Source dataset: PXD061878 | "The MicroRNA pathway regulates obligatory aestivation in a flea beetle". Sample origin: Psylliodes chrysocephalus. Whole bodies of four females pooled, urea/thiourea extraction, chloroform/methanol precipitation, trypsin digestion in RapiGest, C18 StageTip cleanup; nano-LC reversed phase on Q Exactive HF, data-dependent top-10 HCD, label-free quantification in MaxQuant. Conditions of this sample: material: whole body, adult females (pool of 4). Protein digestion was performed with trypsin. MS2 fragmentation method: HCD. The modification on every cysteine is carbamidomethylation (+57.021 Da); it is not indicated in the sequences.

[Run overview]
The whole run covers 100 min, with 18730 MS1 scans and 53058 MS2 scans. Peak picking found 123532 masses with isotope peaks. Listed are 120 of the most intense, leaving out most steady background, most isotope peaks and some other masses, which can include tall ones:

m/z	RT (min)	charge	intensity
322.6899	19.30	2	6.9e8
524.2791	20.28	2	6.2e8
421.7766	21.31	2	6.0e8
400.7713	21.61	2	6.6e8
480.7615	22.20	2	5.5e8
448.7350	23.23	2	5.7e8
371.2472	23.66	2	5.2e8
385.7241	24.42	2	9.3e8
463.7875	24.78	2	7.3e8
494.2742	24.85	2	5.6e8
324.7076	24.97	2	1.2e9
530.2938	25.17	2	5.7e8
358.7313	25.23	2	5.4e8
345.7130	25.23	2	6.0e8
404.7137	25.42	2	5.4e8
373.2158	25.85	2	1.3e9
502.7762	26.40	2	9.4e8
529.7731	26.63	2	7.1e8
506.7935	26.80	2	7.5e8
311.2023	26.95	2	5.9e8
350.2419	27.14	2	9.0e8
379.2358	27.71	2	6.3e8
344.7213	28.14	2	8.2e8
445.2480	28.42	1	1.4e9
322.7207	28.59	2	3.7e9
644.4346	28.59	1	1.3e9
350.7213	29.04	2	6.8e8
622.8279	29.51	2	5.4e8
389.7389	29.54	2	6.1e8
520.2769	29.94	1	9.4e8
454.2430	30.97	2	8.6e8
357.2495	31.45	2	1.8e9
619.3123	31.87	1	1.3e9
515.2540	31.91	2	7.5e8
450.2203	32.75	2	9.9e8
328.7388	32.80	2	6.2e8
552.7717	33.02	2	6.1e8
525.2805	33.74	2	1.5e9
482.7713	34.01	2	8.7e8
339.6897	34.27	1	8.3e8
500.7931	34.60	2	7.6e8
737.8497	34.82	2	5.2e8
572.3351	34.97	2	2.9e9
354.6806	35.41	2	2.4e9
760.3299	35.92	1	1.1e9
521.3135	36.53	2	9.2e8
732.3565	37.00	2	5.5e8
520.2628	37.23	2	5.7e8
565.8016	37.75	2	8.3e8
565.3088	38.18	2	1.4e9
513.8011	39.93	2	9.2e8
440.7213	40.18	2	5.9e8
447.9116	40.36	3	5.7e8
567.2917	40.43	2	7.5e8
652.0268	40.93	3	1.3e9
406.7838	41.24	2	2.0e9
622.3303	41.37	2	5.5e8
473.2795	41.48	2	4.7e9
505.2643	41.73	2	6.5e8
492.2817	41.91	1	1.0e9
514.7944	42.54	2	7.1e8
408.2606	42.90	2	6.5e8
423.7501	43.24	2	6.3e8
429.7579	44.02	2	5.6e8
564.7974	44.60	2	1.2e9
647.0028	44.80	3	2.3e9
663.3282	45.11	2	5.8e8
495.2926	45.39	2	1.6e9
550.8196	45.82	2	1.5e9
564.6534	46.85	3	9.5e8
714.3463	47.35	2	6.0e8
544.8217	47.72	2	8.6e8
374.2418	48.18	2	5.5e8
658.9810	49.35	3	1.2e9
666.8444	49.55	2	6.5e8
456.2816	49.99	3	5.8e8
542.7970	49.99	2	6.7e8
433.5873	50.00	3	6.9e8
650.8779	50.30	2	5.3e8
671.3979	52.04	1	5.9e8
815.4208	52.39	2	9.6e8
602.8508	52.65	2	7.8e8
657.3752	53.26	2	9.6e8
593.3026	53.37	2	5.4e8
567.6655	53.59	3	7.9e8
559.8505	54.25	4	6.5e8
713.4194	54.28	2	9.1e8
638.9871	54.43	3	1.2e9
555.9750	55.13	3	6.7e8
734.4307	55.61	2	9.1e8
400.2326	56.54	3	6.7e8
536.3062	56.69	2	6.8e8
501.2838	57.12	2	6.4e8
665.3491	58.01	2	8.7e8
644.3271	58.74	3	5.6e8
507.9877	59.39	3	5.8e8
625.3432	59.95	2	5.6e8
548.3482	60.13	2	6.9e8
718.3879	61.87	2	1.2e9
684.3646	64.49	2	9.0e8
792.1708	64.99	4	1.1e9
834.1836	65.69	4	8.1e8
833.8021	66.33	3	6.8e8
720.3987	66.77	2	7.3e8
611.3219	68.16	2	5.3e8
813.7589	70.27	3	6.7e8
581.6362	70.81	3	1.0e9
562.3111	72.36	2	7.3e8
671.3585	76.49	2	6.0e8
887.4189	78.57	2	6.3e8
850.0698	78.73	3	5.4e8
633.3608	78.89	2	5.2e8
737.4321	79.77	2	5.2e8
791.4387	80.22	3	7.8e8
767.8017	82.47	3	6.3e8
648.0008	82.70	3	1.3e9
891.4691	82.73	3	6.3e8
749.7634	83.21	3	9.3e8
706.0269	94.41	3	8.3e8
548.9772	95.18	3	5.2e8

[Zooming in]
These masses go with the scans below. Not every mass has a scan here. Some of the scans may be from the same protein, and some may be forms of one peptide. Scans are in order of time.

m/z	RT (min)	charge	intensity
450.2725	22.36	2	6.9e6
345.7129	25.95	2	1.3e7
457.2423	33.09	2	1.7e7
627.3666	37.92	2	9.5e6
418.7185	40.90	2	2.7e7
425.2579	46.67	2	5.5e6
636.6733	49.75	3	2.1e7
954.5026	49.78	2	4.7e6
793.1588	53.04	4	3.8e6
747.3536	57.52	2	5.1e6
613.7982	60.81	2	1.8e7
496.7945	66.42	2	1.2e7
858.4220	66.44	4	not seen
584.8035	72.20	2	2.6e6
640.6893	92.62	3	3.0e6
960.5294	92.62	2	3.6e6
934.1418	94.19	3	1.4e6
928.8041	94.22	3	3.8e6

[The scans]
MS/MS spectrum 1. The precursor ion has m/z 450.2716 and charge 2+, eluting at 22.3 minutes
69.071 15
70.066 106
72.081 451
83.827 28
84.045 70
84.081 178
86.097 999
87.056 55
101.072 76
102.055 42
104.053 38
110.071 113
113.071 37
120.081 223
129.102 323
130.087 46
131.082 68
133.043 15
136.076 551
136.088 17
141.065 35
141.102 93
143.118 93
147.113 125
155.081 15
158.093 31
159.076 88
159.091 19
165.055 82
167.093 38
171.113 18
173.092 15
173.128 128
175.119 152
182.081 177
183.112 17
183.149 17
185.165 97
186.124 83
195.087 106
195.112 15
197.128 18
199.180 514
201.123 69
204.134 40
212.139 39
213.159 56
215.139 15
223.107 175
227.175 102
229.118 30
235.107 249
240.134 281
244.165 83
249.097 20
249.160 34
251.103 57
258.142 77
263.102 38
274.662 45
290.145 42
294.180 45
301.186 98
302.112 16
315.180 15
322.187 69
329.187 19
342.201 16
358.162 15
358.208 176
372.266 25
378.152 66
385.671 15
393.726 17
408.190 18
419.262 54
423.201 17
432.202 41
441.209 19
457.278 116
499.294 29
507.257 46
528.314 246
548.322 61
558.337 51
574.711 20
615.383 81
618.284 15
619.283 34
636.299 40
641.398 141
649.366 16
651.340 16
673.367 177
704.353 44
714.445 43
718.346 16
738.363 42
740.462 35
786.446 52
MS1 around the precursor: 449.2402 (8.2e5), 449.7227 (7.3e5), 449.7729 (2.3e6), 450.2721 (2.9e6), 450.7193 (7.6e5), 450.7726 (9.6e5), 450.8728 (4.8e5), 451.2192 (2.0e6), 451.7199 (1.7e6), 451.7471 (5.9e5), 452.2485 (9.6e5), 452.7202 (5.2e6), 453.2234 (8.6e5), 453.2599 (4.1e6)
Ions assigned: 147.113 = y1+ +K | 244.165 = y2+ +P | 372.266 = y3+ +K | 558.337 = y4+ +W | 673.367 = y5+ +D | 786.446 = y6+ +I | 393.726 = y6++ | 227.175 = b2+ +II | 342.201 = b3+ +D | 129.102 = y1-H2O+ | 130.087 = y1-NH3+ | 199.180 = a2+ | 70.066 = imm P | 84.081 = imm K-NH3 | 86.097 = imm L/I | 159.091 = imm W
Top candidate: IIDWKPK
Probability: 90%

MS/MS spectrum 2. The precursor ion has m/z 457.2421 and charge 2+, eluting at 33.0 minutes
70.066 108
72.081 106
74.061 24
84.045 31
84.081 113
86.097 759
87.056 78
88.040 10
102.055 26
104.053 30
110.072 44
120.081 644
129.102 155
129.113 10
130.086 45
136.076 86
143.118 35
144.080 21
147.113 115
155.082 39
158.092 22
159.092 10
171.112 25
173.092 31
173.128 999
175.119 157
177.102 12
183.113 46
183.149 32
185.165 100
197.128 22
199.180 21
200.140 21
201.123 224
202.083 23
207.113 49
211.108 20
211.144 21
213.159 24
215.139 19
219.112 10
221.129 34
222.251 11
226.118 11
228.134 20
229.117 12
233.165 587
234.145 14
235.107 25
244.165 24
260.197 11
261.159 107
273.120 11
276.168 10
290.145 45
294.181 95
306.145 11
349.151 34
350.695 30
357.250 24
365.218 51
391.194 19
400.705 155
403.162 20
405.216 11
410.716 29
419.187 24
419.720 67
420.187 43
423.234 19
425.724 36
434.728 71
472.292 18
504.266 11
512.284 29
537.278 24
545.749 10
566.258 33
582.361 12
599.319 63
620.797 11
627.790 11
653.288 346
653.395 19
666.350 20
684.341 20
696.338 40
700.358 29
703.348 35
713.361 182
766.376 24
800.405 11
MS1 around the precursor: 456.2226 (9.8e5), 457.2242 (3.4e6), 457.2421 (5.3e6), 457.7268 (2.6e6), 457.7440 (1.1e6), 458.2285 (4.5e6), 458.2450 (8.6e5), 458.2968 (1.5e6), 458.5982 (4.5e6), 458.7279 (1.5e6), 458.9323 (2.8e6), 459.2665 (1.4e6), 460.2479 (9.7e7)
Ions assigned: 147.113 = y1+ +K | 294.181 = y2+ +F | 365.218 = y3+ +A | 512.284 = y4+ +F | 599.319 = y5+ +S | 713.361 = y6+ +N | 201.123 = b2+ +SL | 129.102 = y1-H2O+ | 130.086 = y1-NH3+ | 276.168 = y2-H2O+ | 696.338 = y6-NH3+ | 405.216 = y7-NH3++ | 183.113 = b2-H2O+ | 173.128 = a2+ | 200.140 = LN-CO internal | 202.083 = NS internal | 207.113 = SF-CO internal | 219.112 = FA internal | 228.134 = LN internal | 235.107 = SF internal | 306.145 = SFA internal | 349.151 = NSF internal | 420.187 = NSFA internal | 84.081 = imm K-NH3 | 86.097 = imm L/I | 87.056 = imm N | 120.081 = imm F
Top candidate: SLNSFAFK
Probability: 99%

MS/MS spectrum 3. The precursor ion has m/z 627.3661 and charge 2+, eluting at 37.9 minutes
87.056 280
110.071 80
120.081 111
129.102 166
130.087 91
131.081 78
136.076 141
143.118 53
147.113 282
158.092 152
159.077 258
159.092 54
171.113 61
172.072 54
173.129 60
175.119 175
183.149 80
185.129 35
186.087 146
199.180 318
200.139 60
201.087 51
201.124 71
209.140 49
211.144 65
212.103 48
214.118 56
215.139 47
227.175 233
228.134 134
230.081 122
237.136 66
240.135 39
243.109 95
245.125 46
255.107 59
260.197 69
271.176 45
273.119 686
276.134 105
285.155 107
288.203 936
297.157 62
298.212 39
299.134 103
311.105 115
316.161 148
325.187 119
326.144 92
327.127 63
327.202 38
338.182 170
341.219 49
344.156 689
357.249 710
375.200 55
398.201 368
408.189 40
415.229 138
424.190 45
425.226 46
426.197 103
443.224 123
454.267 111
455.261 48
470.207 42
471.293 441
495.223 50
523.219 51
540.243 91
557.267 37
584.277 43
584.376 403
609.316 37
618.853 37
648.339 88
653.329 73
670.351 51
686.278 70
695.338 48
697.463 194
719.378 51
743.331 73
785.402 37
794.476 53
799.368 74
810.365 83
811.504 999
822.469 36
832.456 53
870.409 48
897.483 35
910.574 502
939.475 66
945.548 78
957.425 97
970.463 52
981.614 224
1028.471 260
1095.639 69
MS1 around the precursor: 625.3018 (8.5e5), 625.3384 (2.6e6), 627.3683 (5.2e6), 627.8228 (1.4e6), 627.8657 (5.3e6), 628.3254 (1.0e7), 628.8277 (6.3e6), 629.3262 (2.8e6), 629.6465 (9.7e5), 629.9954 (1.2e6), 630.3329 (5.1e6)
Ions assigned: 147.113 = y1+ +K | 260.197 = y2+ +I | 357.249 = y3+ +P | 471.293 = y4+ +N | 584.376 = y5+ +I | 697.463 = y6+ +I | 811.504 = y7+ +N | 910.574 = y8+ +V | 981.614 = y9+ +A | 159.077 = b2+ +TG | 273.119 = b3+ +N | 344.156 = b4+ +A | 443.224 = b5+ +V | 557.267 = b6+ +N | 670.351 = b7+ +I | 897.483 = b9+ +IN | 129.102 = y1-H2O+ | 130.087 = y1-NH3+ | 454.267 = y4-NH3+ | 794.476 = y7-NH3+ | 255.107 = b3-H2O+ | 326.144 = b4-H2O+ | 327.127 = b4-NH3+ | 426.197 = b5-NH3+ | 540.243 = b6-NH3+ | 653.329 = b7-NH3+ | 131.081 = a2+ | 245.125 = a3+ | 316.161 = a4+ | 415.229 = a5+ | 618.853 = precursor-NH3++ | 143.118 = AV-CO internal | 158.092 = NA-CO internal | 171.113 = AV internal | 172.072 = GN internal | 183.149 = PI-CO internal | 186.087 = NA internal | 199.180 = II-CO internal | 200.139 = NI-CO internal | 211.144 = PI internal | 212.103 = NP internal | 214.118 = VN internal | 227.175 = II internal | 228.134 = NI internal | 243.109 = GNA internal | 285.155 = NAV internal | 325.187 = INP internal | 327.202 = VNI internal | 341.219 = NII internal | 455.261 = NIIN internal | 87.056 = imm N
Top candidate: TGNAVNIINPIK
Probability: 99%
Probable second peptide in the scan: YM[Oxidation]ILAPATMTK/2 at m/z 628.33, with 311.105 = b2+ | 424.190 = b3+ | 648.339 = y6+ | 719.378 = y7+ | 832.456 = y8+ | 945.548 = y9+

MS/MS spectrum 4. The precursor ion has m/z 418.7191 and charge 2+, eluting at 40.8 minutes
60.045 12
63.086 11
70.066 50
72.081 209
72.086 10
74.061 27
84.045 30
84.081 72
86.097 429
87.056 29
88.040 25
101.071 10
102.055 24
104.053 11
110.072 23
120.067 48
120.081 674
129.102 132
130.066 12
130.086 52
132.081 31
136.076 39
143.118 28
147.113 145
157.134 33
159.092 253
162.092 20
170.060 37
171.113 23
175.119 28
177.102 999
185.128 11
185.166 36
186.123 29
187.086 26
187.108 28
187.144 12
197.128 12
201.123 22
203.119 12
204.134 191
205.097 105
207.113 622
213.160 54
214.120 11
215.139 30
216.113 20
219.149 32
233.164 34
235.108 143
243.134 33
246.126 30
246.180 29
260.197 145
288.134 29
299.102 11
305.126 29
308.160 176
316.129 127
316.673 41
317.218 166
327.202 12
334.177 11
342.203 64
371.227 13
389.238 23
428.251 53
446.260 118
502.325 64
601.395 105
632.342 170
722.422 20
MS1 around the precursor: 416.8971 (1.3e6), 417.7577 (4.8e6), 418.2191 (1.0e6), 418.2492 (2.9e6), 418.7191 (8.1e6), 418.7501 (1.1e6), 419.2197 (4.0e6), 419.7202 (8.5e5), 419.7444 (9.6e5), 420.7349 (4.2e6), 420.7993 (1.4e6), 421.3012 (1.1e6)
Ions assigned: 147.113 = y1+ +K | 204.134 = y2+ +G | 317.218 = y3+ +I | 446.260 = y4+ +E | 632.342 = y5+ +W | 316.673 = y5++ | 205.097 = b2+ +GF | 129.102 = y1-H2O+ | 130.086 = y1-NH3+ | 186.123 = y2-H2O+ | 187.108 = y2-NH3+ | 428.251 = y4-H2O+ | 308.160 = y5-NH3++ | 187.086 = b2-H2O+ | 177.102 = a2+ | 143.118 = IG-CO internal | 171.113 = IG internal | 215.139 = EI-CO internal | 243.134 = EI internal | 288.134 = WE-CO internal | 316.129 = WE internal | 84.045 = imm E-H2O | 84.081 = imm K-NH3 | 86.097 = imm L/I | 102.055 = imm E | 120.081 = imm F | 159.092 = imm W
Top candidate: GFWEIGK
Probability: 99%

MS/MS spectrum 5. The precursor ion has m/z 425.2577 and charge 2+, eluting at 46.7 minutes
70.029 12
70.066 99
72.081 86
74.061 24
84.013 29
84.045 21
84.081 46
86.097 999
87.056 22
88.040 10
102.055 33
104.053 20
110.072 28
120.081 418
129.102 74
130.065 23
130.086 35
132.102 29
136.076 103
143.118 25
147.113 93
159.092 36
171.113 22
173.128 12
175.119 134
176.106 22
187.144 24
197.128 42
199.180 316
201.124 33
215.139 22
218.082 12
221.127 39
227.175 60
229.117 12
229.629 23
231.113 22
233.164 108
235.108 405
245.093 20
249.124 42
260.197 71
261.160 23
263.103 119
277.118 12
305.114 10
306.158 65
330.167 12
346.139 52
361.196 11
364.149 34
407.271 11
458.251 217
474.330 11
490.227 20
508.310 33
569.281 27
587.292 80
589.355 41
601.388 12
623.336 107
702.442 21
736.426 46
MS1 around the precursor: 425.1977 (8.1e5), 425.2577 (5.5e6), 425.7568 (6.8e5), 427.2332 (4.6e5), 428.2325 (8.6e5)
Ions assigned: 147.113 = y1+ +K | 260.197 = y2+ +L | 407.271 = y3+ +F | 508.310 = y4+ +T | 623.336 = y5+ +D | 736.426 = y6+ +L | 227.175 = b2+ +LL | 129.102 = y1-H2O+ | 130.086 = y1-NH3+ | 199.180 = a2+ | 201.124 = LD-CO internal | 221.127 = TF-CO internal | 229.117 = LD internal | 231.113 = TF-H2O internal | 233.164 = FL-CO internal | 249.124 = TF internal | 261.160 = FL internal | 330.167 = LDT internal | 346.139 = DTF-H2O internal | 364.149 = DTF internal | 74.061 = imm T | 84.081 = imm K-NH3 | 86.097 = imm L/I | 88.040 = imm D | 120.081 = imm F
Top candidate: LLDTFLK
Probability: 85%

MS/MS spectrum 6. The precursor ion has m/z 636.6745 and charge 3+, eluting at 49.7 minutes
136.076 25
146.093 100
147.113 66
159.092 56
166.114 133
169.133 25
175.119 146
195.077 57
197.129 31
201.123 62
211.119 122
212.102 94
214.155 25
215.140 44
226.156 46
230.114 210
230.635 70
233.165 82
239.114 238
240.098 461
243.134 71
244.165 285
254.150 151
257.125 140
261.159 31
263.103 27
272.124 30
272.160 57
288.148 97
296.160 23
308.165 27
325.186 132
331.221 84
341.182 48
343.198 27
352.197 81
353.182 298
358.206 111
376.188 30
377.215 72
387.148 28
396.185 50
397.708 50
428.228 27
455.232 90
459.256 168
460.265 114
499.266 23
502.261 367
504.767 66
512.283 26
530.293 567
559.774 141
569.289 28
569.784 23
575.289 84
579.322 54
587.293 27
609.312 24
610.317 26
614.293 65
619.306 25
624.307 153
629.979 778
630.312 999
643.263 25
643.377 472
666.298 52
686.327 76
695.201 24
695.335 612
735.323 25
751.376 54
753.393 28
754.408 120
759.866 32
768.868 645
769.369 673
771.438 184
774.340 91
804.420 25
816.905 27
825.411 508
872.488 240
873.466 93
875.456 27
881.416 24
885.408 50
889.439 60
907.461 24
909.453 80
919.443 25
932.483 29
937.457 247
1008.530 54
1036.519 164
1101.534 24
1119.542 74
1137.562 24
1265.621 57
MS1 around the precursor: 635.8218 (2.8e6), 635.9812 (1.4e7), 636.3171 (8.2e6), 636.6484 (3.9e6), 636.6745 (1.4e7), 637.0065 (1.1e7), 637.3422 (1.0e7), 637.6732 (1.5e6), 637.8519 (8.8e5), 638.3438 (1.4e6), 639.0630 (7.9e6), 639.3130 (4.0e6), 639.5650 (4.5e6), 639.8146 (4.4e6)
Ions assigned: 147.113 = y1+ +K | 244.165 = y2+ +P | 358.206 = y3+ +N | 459.256 = y4+ +T | 530.293 = y5+ +A | 643.377 = y6+ +I | 771.438 = y7+ +Q | 872.488 = y8+ +T | 272.160 = b3+ +GTL | 579.322 = b6+ +LGH | 226.156 = y2-H2O+ | 341.182 = y3-NH3+ | 512.283 = y5-H2O+ | 754.408 = y7-NH3+ | 377.215 = y7-H2O++ | 428.228 = y8-NH3++ | 254.150 = b3-H2O+ | 919.443 = b9-NH3+ | 624.307 = b12-NH3++ | 325.186 = TQI-H2O internal | 343.198 = TQI internal | 159.092 = imm W
Top candidate: GTLLGHNGWVTQIATNPK isolated at M+1
Probability: 90%

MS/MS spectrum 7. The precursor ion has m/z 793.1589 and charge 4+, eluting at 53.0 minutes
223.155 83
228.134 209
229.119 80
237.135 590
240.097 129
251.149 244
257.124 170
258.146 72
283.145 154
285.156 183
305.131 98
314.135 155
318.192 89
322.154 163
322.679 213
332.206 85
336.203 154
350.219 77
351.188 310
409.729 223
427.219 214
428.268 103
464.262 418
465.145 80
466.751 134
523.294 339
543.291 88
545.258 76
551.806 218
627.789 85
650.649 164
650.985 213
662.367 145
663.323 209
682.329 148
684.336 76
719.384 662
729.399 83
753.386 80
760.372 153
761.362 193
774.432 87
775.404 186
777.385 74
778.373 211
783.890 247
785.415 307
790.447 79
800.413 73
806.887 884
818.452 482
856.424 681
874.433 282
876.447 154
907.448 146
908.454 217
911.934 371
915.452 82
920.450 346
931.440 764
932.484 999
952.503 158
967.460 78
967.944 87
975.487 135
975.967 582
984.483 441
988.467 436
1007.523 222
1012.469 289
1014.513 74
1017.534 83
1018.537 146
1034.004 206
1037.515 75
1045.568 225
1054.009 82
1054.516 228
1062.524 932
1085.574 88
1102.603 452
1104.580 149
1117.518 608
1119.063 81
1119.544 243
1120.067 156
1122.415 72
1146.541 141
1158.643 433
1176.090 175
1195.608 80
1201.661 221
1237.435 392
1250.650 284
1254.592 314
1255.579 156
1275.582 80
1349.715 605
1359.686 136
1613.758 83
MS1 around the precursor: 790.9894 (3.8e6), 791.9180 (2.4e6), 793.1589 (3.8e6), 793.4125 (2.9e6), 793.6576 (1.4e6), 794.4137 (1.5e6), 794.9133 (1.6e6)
Ions assigned: 663.323 = y5+ | 931.440 = y8+ +GPN | 1117.518 = y9+ +W | 1254.592 = y10+ +H | 627.789 = y10++ | 684.336 = y11++ +L | 778.373 = y13++ +ST | 806.887 = y14++ +G | 856.424 = y15++ +V | 920.450 = y16++ +Q | 984.483 = y17++ +Q | 1034.004 = y18++ +V | 1062.524 = y19++ +G | 1119.063 = y20++ +I | 1176.090 = y21++ +N | 251.149 = b2+ +HL | 350.219 = b3+ +V | 464.262 = b4+ +N | 662.367 = b6+ +PT | 719.384 = b7+ +G | 818.452 = b8+ +V | 409.729 = b8++ | 932.484 = b9+ +N | 466.751 = b9++ | 1045.568 = b10+ +I | 523.294 = b10++ | 1102.603 = b11+ +G | 551.806 = b11++ | 1201.661 = b12+ +V | 729.399 = b14++ +QQ | 911.934 = y16-NH3++ | 975.487 = y17-H2O++ | 975.967 = y17-NH3++ | 1054.009 = y19-NH3++ | 332.206 = b3-H2O+ | 322.679 = b6-H2O++ | 351.188 = b7-H2O++ | 1085.574 = b11-NH3+ | 543.291 = b11-NH3++ | 223.155 = a2+ | 228.134 = NI internal | 257.124 = QQ internal | 258.146 = TGV internal | 285.156 = NIG internal | 1054.516 = y19-NH3++ isotope
Top candidate: HLVNPTGVNIGVQQVGSTLHWGPNPNYNR isolated at M+1
Probability: 99%

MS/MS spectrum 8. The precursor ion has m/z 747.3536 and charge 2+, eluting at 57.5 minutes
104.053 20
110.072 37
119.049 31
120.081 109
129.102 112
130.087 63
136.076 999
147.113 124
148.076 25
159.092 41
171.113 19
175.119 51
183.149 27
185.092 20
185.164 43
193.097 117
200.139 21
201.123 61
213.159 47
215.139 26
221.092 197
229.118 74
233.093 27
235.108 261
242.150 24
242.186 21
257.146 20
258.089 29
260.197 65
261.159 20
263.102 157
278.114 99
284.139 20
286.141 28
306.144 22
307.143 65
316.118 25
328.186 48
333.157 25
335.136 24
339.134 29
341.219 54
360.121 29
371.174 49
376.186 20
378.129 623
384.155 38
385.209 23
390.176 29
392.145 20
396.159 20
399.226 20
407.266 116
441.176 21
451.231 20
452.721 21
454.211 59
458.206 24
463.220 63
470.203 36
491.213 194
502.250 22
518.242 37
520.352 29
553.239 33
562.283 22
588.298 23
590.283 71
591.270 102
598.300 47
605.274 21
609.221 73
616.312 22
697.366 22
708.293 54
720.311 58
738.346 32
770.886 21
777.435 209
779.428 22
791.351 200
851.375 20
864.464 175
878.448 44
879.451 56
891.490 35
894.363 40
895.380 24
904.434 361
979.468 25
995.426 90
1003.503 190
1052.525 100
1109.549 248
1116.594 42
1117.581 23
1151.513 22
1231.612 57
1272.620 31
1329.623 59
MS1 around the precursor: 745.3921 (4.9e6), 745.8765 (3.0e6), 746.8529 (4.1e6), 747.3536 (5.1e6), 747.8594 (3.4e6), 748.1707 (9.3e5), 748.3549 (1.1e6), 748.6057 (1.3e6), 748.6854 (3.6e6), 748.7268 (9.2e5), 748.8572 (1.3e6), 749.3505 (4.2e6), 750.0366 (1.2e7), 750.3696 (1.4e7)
Ions assigned: 147.113 = y1+ +K | 260.197 = y2+ +L | 407.266 = y3+ +F | 520.352 = y4+ +I | 777.435 = y6+ +PC | 864.464 = y7+ +S | 1052.525 = y9+ +GM | 1109.549 = y10+ +G | 1272.620 = y11+ +Y | 1329.623 = y12+ +G | 221.092 = b2+ +YG | 384.155 = b3+ +Y | 441.176 = b4+ +G | 129.102 = y1-H2O+ | 130.087 = y1-NH3+ | 242.186 = y2-H2O+ | 193.097 = a2+ | 278.114 = GYG internal | 335.136 = GYGG internal | 371.174 = PCI internal | 458.206 = SPCI internal | 518.242 = PCIF internal | 104.053 = imm M | 120.081 = imm F | 136.076 = imm Y
Top candidate: YGYGGMSPCIFLK isolated at M+1
Probability: 99%

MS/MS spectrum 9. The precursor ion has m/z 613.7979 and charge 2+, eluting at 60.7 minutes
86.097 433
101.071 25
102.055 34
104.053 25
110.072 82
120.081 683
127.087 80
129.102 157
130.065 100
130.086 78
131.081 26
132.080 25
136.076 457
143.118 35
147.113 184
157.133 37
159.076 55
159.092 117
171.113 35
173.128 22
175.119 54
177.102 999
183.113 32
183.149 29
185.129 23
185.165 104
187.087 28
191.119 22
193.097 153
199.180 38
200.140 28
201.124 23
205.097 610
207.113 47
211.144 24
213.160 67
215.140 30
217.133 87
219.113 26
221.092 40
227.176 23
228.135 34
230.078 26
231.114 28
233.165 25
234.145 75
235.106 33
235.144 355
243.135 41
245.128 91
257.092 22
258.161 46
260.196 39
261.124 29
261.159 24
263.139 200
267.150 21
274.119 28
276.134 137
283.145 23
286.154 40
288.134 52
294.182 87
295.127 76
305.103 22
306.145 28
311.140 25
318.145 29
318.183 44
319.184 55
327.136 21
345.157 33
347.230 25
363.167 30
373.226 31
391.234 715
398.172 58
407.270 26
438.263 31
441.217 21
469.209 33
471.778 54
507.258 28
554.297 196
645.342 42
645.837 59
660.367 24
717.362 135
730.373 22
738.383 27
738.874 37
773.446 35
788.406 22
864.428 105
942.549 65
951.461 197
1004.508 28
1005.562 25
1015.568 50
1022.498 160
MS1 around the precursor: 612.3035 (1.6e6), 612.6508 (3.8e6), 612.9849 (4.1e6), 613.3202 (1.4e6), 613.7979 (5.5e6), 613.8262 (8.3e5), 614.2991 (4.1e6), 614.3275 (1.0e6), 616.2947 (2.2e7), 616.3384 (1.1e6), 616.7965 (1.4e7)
Ions assigned: 147.113 = y1+ +K | 294.182 = y2+ +F | 391.234 = y3+ +P | 554.297 = y4+ +Y | 717.362 = y5+ +Y | 864.428 = y6+ +F | 951.461 = y7+ +S | 1022.498 = y8+ +A | 205.097 = b2+ +GF | 276.134 = b3+ +A | 363.167 = b4+ +S | 129.102 = y1-H2O+ | 130.086 = y1-NH3+ | 373.226 = y3-H2O+ | 187.087 = b2-H2O+ | 345.157 = b4-H2O+ | 177.102 = a2+ | 131.081 = AS-CO internal | 159.076 = AS internal | 191.119 = FA-CO internal | 207.113 = SF-CO internal | 217.133 = PF-CO internal | 219.113 = FA internal | 235.106 = SF internal | 245.128 = PF internal | 261.124 = YP internal | 283.145 = FY-CO internal | 288.134 = FAS-H2O internal | 306.145 = FAS internal | 311.140 = FY internal | 327.136 = YY internal | 398.172 = SFY internal | 469.209 = ASFY internal | 120.081 = imm F | 136.076 = imm Y
Top candidate: GFASFYYPFK
Probability: 99%

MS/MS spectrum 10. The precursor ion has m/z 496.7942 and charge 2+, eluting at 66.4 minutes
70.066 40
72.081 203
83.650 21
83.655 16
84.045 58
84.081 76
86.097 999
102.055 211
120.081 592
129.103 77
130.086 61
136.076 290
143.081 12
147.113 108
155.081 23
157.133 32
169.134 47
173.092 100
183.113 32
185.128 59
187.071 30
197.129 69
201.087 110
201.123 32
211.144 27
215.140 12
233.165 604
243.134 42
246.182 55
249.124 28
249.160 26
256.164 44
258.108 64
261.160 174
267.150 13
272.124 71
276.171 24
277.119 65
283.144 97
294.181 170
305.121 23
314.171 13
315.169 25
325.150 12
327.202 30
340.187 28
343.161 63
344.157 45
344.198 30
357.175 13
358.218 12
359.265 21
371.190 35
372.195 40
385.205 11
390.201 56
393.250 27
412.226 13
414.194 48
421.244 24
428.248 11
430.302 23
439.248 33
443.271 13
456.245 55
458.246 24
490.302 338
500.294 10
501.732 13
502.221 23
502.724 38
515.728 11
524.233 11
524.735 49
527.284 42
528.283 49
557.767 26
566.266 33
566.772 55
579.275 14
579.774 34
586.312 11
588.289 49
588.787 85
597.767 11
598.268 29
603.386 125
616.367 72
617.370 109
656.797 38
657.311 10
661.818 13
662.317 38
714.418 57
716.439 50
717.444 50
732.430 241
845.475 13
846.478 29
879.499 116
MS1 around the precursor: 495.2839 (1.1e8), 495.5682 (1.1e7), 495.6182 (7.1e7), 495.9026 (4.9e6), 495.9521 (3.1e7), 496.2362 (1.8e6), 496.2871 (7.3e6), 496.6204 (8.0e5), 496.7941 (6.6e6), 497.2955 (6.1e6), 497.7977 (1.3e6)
Ions assigned: 147.113 = y1+ +K | 294.181 = y2+ +F | 393.250 = y3+ +V | 490.302 = y4+ +P | 603.386 = y5+ +L | 732.430 = y6+ +E | 879.499 = y7+ +F | 261.160 = b2+ +LF | 390.201 = b3+ +E | 846.478 = b7+ | 129.103 = y1-H2O+ | 130.086 = y1-NH3+ | 276.171 = y2-H2O+ | 714.418 = y6-H2O+ | 372.195 = b3-H2O+ | 233.165 = a2+ | 169.134 = PV-CO internal | 197.129 = PV internal | 211.144 = LP internal | 215.140 = EL-CO internal | 243.134 = EL internal | 249.124 = FE-CO internal | 277.119 = FE internal | 340.187 = ELP internal | 344.198 = PVF internal | 70.066 = imm P | 72.081 = imm V | 84.045 = imm E-H2O | 84.081 = imm K-NH3 | 86.097 = imm L/I | 102.055 = imm E | 120.081 = imm F
Top candidate: LFELPVFK
Probability: 99%
Probable second peptide in the scan: AEAAIAIEVGEALVK/3 at m/z 495.28, with 201.087 = b2+ | 246.182 = y2+ | 272.124 = b3+ | 343.161 = b4+ | 359.265 = y3+ | 430.302 = y4+ | 456.245 = b5+ | 527.284 = b6+ | 616.367 = y6+

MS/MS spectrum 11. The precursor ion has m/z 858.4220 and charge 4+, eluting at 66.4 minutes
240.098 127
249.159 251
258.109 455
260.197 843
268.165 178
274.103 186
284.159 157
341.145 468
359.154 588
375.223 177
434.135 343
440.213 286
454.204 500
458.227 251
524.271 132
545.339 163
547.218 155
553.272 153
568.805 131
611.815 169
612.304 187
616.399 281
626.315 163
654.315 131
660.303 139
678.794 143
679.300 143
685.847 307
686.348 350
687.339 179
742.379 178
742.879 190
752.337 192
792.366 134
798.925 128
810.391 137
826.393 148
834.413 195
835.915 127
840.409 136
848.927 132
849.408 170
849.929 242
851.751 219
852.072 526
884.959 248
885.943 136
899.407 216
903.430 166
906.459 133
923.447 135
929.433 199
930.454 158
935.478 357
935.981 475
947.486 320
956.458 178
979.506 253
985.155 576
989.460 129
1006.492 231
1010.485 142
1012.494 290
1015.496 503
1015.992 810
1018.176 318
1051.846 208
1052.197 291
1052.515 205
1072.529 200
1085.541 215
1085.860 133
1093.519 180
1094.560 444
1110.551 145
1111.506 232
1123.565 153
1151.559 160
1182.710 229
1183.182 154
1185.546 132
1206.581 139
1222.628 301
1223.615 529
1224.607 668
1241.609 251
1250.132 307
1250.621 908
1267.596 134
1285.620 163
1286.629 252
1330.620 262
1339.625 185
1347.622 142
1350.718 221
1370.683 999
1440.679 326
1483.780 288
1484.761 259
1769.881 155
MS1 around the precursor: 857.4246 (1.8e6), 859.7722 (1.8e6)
Ions assigned: 260.197 = y2+ +LK | 375.223 = y3+ +D | 616.399 = y5+ +KL | 1094.560 = y9+ | 1223.615 = y10+ +E | 612.304 = y10++ | 1370.683 = y11+ +F | 685.847 = y11++ | 1483.780 = y12+ +I | 742.379 = y12++ | 798.925 = y13++ +L | 884.959 = y15++ +GD | 935.478 = y16++ +T | 1015.496 = y17++ +C | 1250.132 = y22++ | 835.915 = y31++++ | 929.433 = b10+ | 1285.620 = b14+ | 1206.581 = y10-NH3+ | 1006.492 = y17-H2O++ | 1241.609 = y22-NH3++ | 258.109 = b3-H2O+ | 359.154 = b4-H2O+ | 458.227 = b5-H2O+ | 1267.596 = b14-H2O+ | 274.103 = TGD internal | 434.135 = CTGD internal | 686.348 = y11++ isotope | 742.879 = y12++ isotope | 935.981 = y16++ isotope | 1015.992 = y17++ isotope | 1286.629 = b14+ isotope
Top candidate: SSTTVSGTHAPTGTICTGDLIFEDTFDKLDLK isolated at M+3
Probability: 90%

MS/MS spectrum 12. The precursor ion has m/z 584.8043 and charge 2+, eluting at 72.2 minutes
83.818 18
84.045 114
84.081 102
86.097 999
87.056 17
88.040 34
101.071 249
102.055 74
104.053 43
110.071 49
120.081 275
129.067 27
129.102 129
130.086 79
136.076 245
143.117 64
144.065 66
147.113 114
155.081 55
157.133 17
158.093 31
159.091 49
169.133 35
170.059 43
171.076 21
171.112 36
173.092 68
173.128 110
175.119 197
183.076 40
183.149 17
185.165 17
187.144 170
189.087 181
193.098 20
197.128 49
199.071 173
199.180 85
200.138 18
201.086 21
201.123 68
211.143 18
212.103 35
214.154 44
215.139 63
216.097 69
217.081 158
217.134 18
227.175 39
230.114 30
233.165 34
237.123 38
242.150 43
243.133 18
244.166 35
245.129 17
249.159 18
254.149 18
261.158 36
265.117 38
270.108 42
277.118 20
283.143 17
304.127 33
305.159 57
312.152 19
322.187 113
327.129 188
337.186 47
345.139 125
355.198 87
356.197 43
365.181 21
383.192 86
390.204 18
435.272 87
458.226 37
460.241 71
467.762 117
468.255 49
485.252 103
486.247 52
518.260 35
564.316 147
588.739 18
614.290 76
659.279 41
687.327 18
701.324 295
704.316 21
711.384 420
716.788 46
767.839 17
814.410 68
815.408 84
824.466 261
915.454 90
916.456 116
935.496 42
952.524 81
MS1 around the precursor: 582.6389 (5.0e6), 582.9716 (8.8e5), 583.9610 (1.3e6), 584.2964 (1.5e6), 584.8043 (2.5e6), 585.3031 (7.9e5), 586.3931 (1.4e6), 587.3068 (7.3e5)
Ions assigned: 175.119 = y1+ +R | 322.187 = y2+ +F | 435.272 = y3+ +I | 564.316 = y4+ +E | 711.384 = y5+ +F | 356.197 = y5++ | 824.466 = y6+ +L | 952.524 = y7+ +Q | 217.081 = b2+ +DT | 345.139 = b3+ +Q | 458.226 = b4+ +L | 158.093 = y1-NH3+ | 305.159 = y2-NH3+ | 935.496 = y7-NH3+ | 467.762 = y7-H2O++ | 468.255 = y7-NH3++ | 199.071 = b2-H2O+ | 327.129 = b3-H2O+ | 88.040 = a1+ | 189.087 = a2+ | 212.103 = TQ-H2O internal | 214.154 = QL-CO internal | 215.139 = EI-CO internal | 230.114 = TQ internal | 233.165 = LF-CO internal | 242.150 = QL internal | 243.133 = EI internal | 261.158 = LF internal | 277.118 = FE internal | 390.204 = LFE internal | 518.260 = QLFE internal | 84.045 = imm E-H2O | 86.097 = imm L/I | 101.071 = imm Q | 102.055 = imm E | 120.081 = imm F
Top candidate: DTQLFEIFR
Probability: 99%

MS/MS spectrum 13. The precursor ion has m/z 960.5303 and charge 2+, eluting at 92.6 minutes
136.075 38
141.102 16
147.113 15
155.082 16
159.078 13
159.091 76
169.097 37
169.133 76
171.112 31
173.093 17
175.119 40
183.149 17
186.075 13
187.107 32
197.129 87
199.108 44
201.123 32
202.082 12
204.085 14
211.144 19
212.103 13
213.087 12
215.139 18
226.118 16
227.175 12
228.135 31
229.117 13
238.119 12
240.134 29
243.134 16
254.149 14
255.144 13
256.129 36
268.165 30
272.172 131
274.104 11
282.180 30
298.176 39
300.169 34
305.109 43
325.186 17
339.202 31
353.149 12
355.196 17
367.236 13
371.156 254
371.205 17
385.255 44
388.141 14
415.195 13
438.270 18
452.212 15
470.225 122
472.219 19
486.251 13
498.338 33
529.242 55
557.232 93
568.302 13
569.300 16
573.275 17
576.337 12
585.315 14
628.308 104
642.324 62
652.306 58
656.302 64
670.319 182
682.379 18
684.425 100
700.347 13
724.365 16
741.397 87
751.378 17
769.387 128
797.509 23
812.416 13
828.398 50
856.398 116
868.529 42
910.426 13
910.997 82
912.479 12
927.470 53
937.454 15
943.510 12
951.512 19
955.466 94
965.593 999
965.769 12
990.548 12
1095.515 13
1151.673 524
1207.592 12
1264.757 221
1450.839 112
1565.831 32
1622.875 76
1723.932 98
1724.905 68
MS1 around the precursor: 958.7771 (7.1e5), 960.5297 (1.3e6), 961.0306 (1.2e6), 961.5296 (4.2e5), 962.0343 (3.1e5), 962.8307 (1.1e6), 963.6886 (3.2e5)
Ions assigned: 175.119 = y1+ +R | 272.172 = y2+ +P | 385.255 = y3+ +L | 498.338 = y4+ +L | 684.425 = y5+ +W | 797.509 = y6+ +I | 965.593 = y8+ +PA | 1151.673 = y9+ +W | 576.337 = y9++ | 1264.757 = y10+ +L | 1450.839 = y11+ +W | 1622.875 = y13+ +GD | 1723.932 = y14+ +T | 910.997 = y15++ +P | 197.129 = b2+ +VP | 298.176 = b3+ +T | 355.196 = b4+ +G | 470.225 = b5+ +D | 656.302 = b6+ +W | 769.387 = b7+ +L | 955.466 = b8+ +W | 255.144 = y2-NH3+ | 452.212 = b5-H2O+ | 751.378 = b7-H2O+ | 937.454 = b8-H2O+ | 169.133 = a2+ | 628.308 = a6+ | 741.397 = a7+ | 927.470 = a8+ | 141.102 = PA-CO internal | 159.078 = TG internal | 169.097 = PA internal | 171.112 = PT-CO internal | 183.149 = LP-CO internal | 199.108 = PT internal | 211.144 = LP internal | 227.175 = LL internal | 238.119 = PTG-H2O internal | 256.129 = PTG internal | 274.104 = TGD internal | 282.180 = PAI internal | 300.169 = WL internal | 371.156 = PTGD internal | 371.205 = AIW internal | 415.195 = DWL internal | 472.219 = GDWL internal | 486.251 = WLW internal | 557.232 = PTGDW internal | 670.319 = PTGDWL internal | 159.091 = imm W
Top candidate: VPTGDWLWPAIWLLPR
Probability: 99%

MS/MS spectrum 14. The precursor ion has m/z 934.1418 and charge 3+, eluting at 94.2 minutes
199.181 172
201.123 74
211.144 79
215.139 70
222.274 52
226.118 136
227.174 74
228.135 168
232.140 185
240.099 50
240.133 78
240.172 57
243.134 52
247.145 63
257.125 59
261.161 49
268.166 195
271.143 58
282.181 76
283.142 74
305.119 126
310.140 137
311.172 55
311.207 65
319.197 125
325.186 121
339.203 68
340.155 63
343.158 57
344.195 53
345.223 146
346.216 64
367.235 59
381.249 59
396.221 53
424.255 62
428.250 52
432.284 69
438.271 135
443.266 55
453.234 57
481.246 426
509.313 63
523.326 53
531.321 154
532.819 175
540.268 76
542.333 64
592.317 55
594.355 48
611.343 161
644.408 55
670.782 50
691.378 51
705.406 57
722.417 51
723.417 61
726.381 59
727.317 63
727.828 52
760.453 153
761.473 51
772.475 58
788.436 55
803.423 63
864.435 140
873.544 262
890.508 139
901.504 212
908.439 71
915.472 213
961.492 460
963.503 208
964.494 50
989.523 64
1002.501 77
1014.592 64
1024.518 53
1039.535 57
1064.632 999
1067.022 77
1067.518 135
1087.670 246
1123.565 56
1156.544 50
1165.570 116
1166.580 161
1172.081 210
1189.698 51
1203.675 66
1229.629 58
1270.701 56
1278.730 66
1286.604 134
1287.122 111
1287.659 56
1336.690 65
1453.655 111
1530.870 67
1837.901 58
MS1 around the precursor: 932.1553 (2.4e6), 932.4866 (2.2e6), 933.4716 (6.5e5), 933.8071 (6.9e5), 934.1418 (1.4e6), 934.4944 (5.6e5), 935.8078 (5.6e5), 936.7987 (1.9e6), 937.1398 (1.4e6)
Ions assigned: 232.140 = y2+ +GR | 345.223 = y3+ +I | 531.321 = y5+ +SV | 644.408 = y6+ +L | 772.475 = y7+ +Q | 901.504 = y8+ +E | 1014.592 = y9+ +L | 1270.701 = y11+ +QQ | 691.378 = y12-NH3++
Top candidate: EGLEDPLDDLGM[Oxidation]VQQQLEQLSVIGR isolated at M+2
Probability: 85%

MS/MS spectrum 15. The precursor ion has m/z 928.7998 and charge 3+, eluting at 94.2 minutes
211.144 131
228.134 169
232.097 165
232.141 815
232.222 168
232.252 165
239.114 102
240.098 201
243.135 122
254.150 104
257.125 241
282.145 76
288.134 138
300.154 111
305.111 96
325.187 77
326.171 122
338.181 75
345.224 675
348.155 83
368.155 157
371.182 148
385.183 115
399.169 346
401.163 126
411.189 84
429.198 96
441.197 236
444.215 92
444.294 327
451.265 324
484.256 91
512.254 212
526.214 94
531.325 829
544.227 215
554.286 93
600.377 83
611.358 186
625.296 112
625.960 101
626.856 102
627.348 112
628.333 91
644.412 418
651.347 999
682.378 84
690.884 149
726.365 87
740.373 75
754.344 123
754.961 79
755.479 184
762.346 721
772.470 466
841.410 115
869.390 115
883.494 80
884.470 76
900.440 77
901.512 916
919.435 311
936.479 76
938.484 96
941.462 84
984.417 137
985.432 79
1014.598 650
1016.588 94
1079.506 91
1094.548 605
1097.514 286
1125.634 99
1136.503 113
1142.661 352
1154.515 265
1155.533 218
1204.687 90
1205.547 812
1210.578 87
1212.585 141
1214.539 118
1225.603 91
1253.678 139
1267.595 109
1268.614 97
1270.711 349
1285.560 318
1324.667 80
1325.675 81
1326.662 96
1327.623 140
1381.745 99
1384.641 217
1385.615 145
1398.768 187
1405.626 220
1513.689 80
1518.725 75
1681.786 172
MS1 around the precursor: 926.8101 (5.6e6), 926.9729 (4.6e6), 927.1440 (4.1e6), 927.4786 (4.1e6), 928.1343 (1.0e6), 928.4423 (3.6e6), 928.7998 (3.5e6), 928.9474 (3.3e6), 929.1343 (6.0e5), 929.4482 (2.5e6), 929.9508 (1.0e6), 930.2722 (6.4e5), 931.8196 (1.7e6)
Ions assigned: 232.141 = y2+ +GR | 345.224 = y3+ +I | 444.294 = y4+ +V | 531.325 = y5+ +S | 644.412 = y6+ +L | 772.470 = y7+ +Q | 901.512 = y8+ +E | 451.265 = y8++ | 1014.598 = y9+ +L | 1142.661 = y10+ +Q | 1270.711 = y11+ +Q | 1398.768 = y12+ +Q | 300.154 = b3+ +EGL | 429.198 = b4+ +E | 544.227 = b5+ +D | 869.390 = b8+ +PLD | 984.417 = b9+ +D | 1097.514 = b10+ +L | 1154.515 = b11+ +G | 1285.560 = b12+ +M | 1384.641 = b13+ +V | 883.494 = y8-H2O+ | 1125.634 = y10-NH3+ | 1253.678 = y11-NH3+ | 626.856 = y11-H2O++ | 627.348 = y11-NH3++ | 1381.745 = y12-NH3+ | 690.884 = y12-H2O++ | 282.145 = b3-H2O+ | 411.189 = b4-H2O+ | 526.214 = b5-H2O+ | 1079.506 = b10-H2O+ | 1136.503 = b11-H2O+ | 211.144 = PL internal | 228.134 = VQ internal | 243.135 = LE internal | 257.125 = QQ internal | 326.171 = DPL internal | 385.183 = QQQ internal | 441.197 = DPLD internal | 484.256 = VQQQ internal | 554.286 = PLDDL internal
Top candidate: EGLEDPLDDLGMVQQQLEQLSVIGR isolated at M+2
Probability: 98%

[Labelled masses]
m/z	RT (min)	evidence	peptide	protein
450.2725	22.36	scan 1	IIDWKPK	Uncharacterized protein (A0A9P0CCU9)
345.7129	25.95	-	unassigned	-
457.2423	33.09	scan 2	SLNSFAFK	GH16 domain-containing protein (A0A9P0CW18)
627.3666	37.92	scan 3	TGNAVNIINPIK	GH16 domain-containing protein (A0A9P0CW18)
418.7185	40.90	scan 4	GFWEIGK	GH16 domain-containing protein (A0A9P0CW18)
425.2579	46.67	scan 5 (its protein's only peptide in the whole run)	LLDTFLK	Trafficking protein particle complex subunit 13 (A0A9P0GIH3) (rests on one peptide)
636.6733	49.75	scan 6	GTLLGHNGWVTQIATNPK isolated at M+1	Small ribosomal subunit protein RACK1 (A0A9P0D1D7)
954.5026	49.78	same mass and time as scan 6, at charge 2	GTLLGHNGWVTQIATNPK isolated at M+1	Small ribosomal subunit protein RACK1 (A0A9P0D1D7)
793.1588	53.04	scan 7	HLVNPTGVNIGVQQVGSTLHWGPNPNYNR isolated at M+1	GH16 domain-containing protein (A0A9P0CW18)
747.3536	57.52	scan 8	YGYGGMSPCIFLK isolated at M+1	Uncharacterized protein (A0A9P0CCU9)
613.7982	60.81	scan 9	GFASFYYPFK	Uncharacterized protein (A0A9P0CCU9)
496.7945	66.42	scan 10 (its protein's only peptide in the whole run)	LFELPVFK	5-formyltetrahydrofolate cyclo-ligase (A0A9P0CZ65) (rests on one peptide)
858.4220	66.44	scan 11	SSTTVSGTHAPTGTICTGDLIFEDTFDKLDLK isolated at M+3	GH16 domain-containing protein (A0A9P0CW18)
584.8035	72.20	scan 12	DTQLFEIFR	Importin N-terminal domain-containing protein (A0A9P0CII1)
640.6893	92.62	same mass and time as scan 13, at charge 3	VPTGDWLWPAIWLLPR	GH16 domain-containing protein (A0A9P0CW18)
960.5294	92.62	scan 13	VPTGDWLWPAIWLLPR	GH16 domain-containing protein (A0A9P0CW18)
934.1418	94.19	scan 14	EGLEDPLDDLGM[Oxidation]VQQQLEQLSVIGR isolated at M+2	Importin N-terminal domain-containing protein (A0A9P0CII1)
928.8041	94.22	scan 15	EGLEDPLDDLGMVQQQLEQLSVIGR isolated at M+2	Importin N-terminal domain-containing protein (A0A9P0CII1)

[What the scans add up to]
- Scans 1, 8 and 9: 3 peptides of Uncharacterized protein (PSYICH_LOCUS640, A0A9P0CCU9). These scans cover residues 178-190, 194-200 and 254-263 of its 368 residues.
- Scans 2, 3, 4, 7, 11 and 13: 6 peptides of GH16 domain-containing protein (PSYICH_LOCUS6315, A0A9P0CW18). These scans cover residues 24-55, 131-142, 148-155, 165-180, 203-231 and 279-285 of its 376 residues.
- Scans 12, 14 and 15: 2 peptides of Importin N-terminal domain-containing protein (PSYICH_LOCUS298, A0A9P0CII1). These scans cover residues 185-193 and 431-455 of its 1095 residues.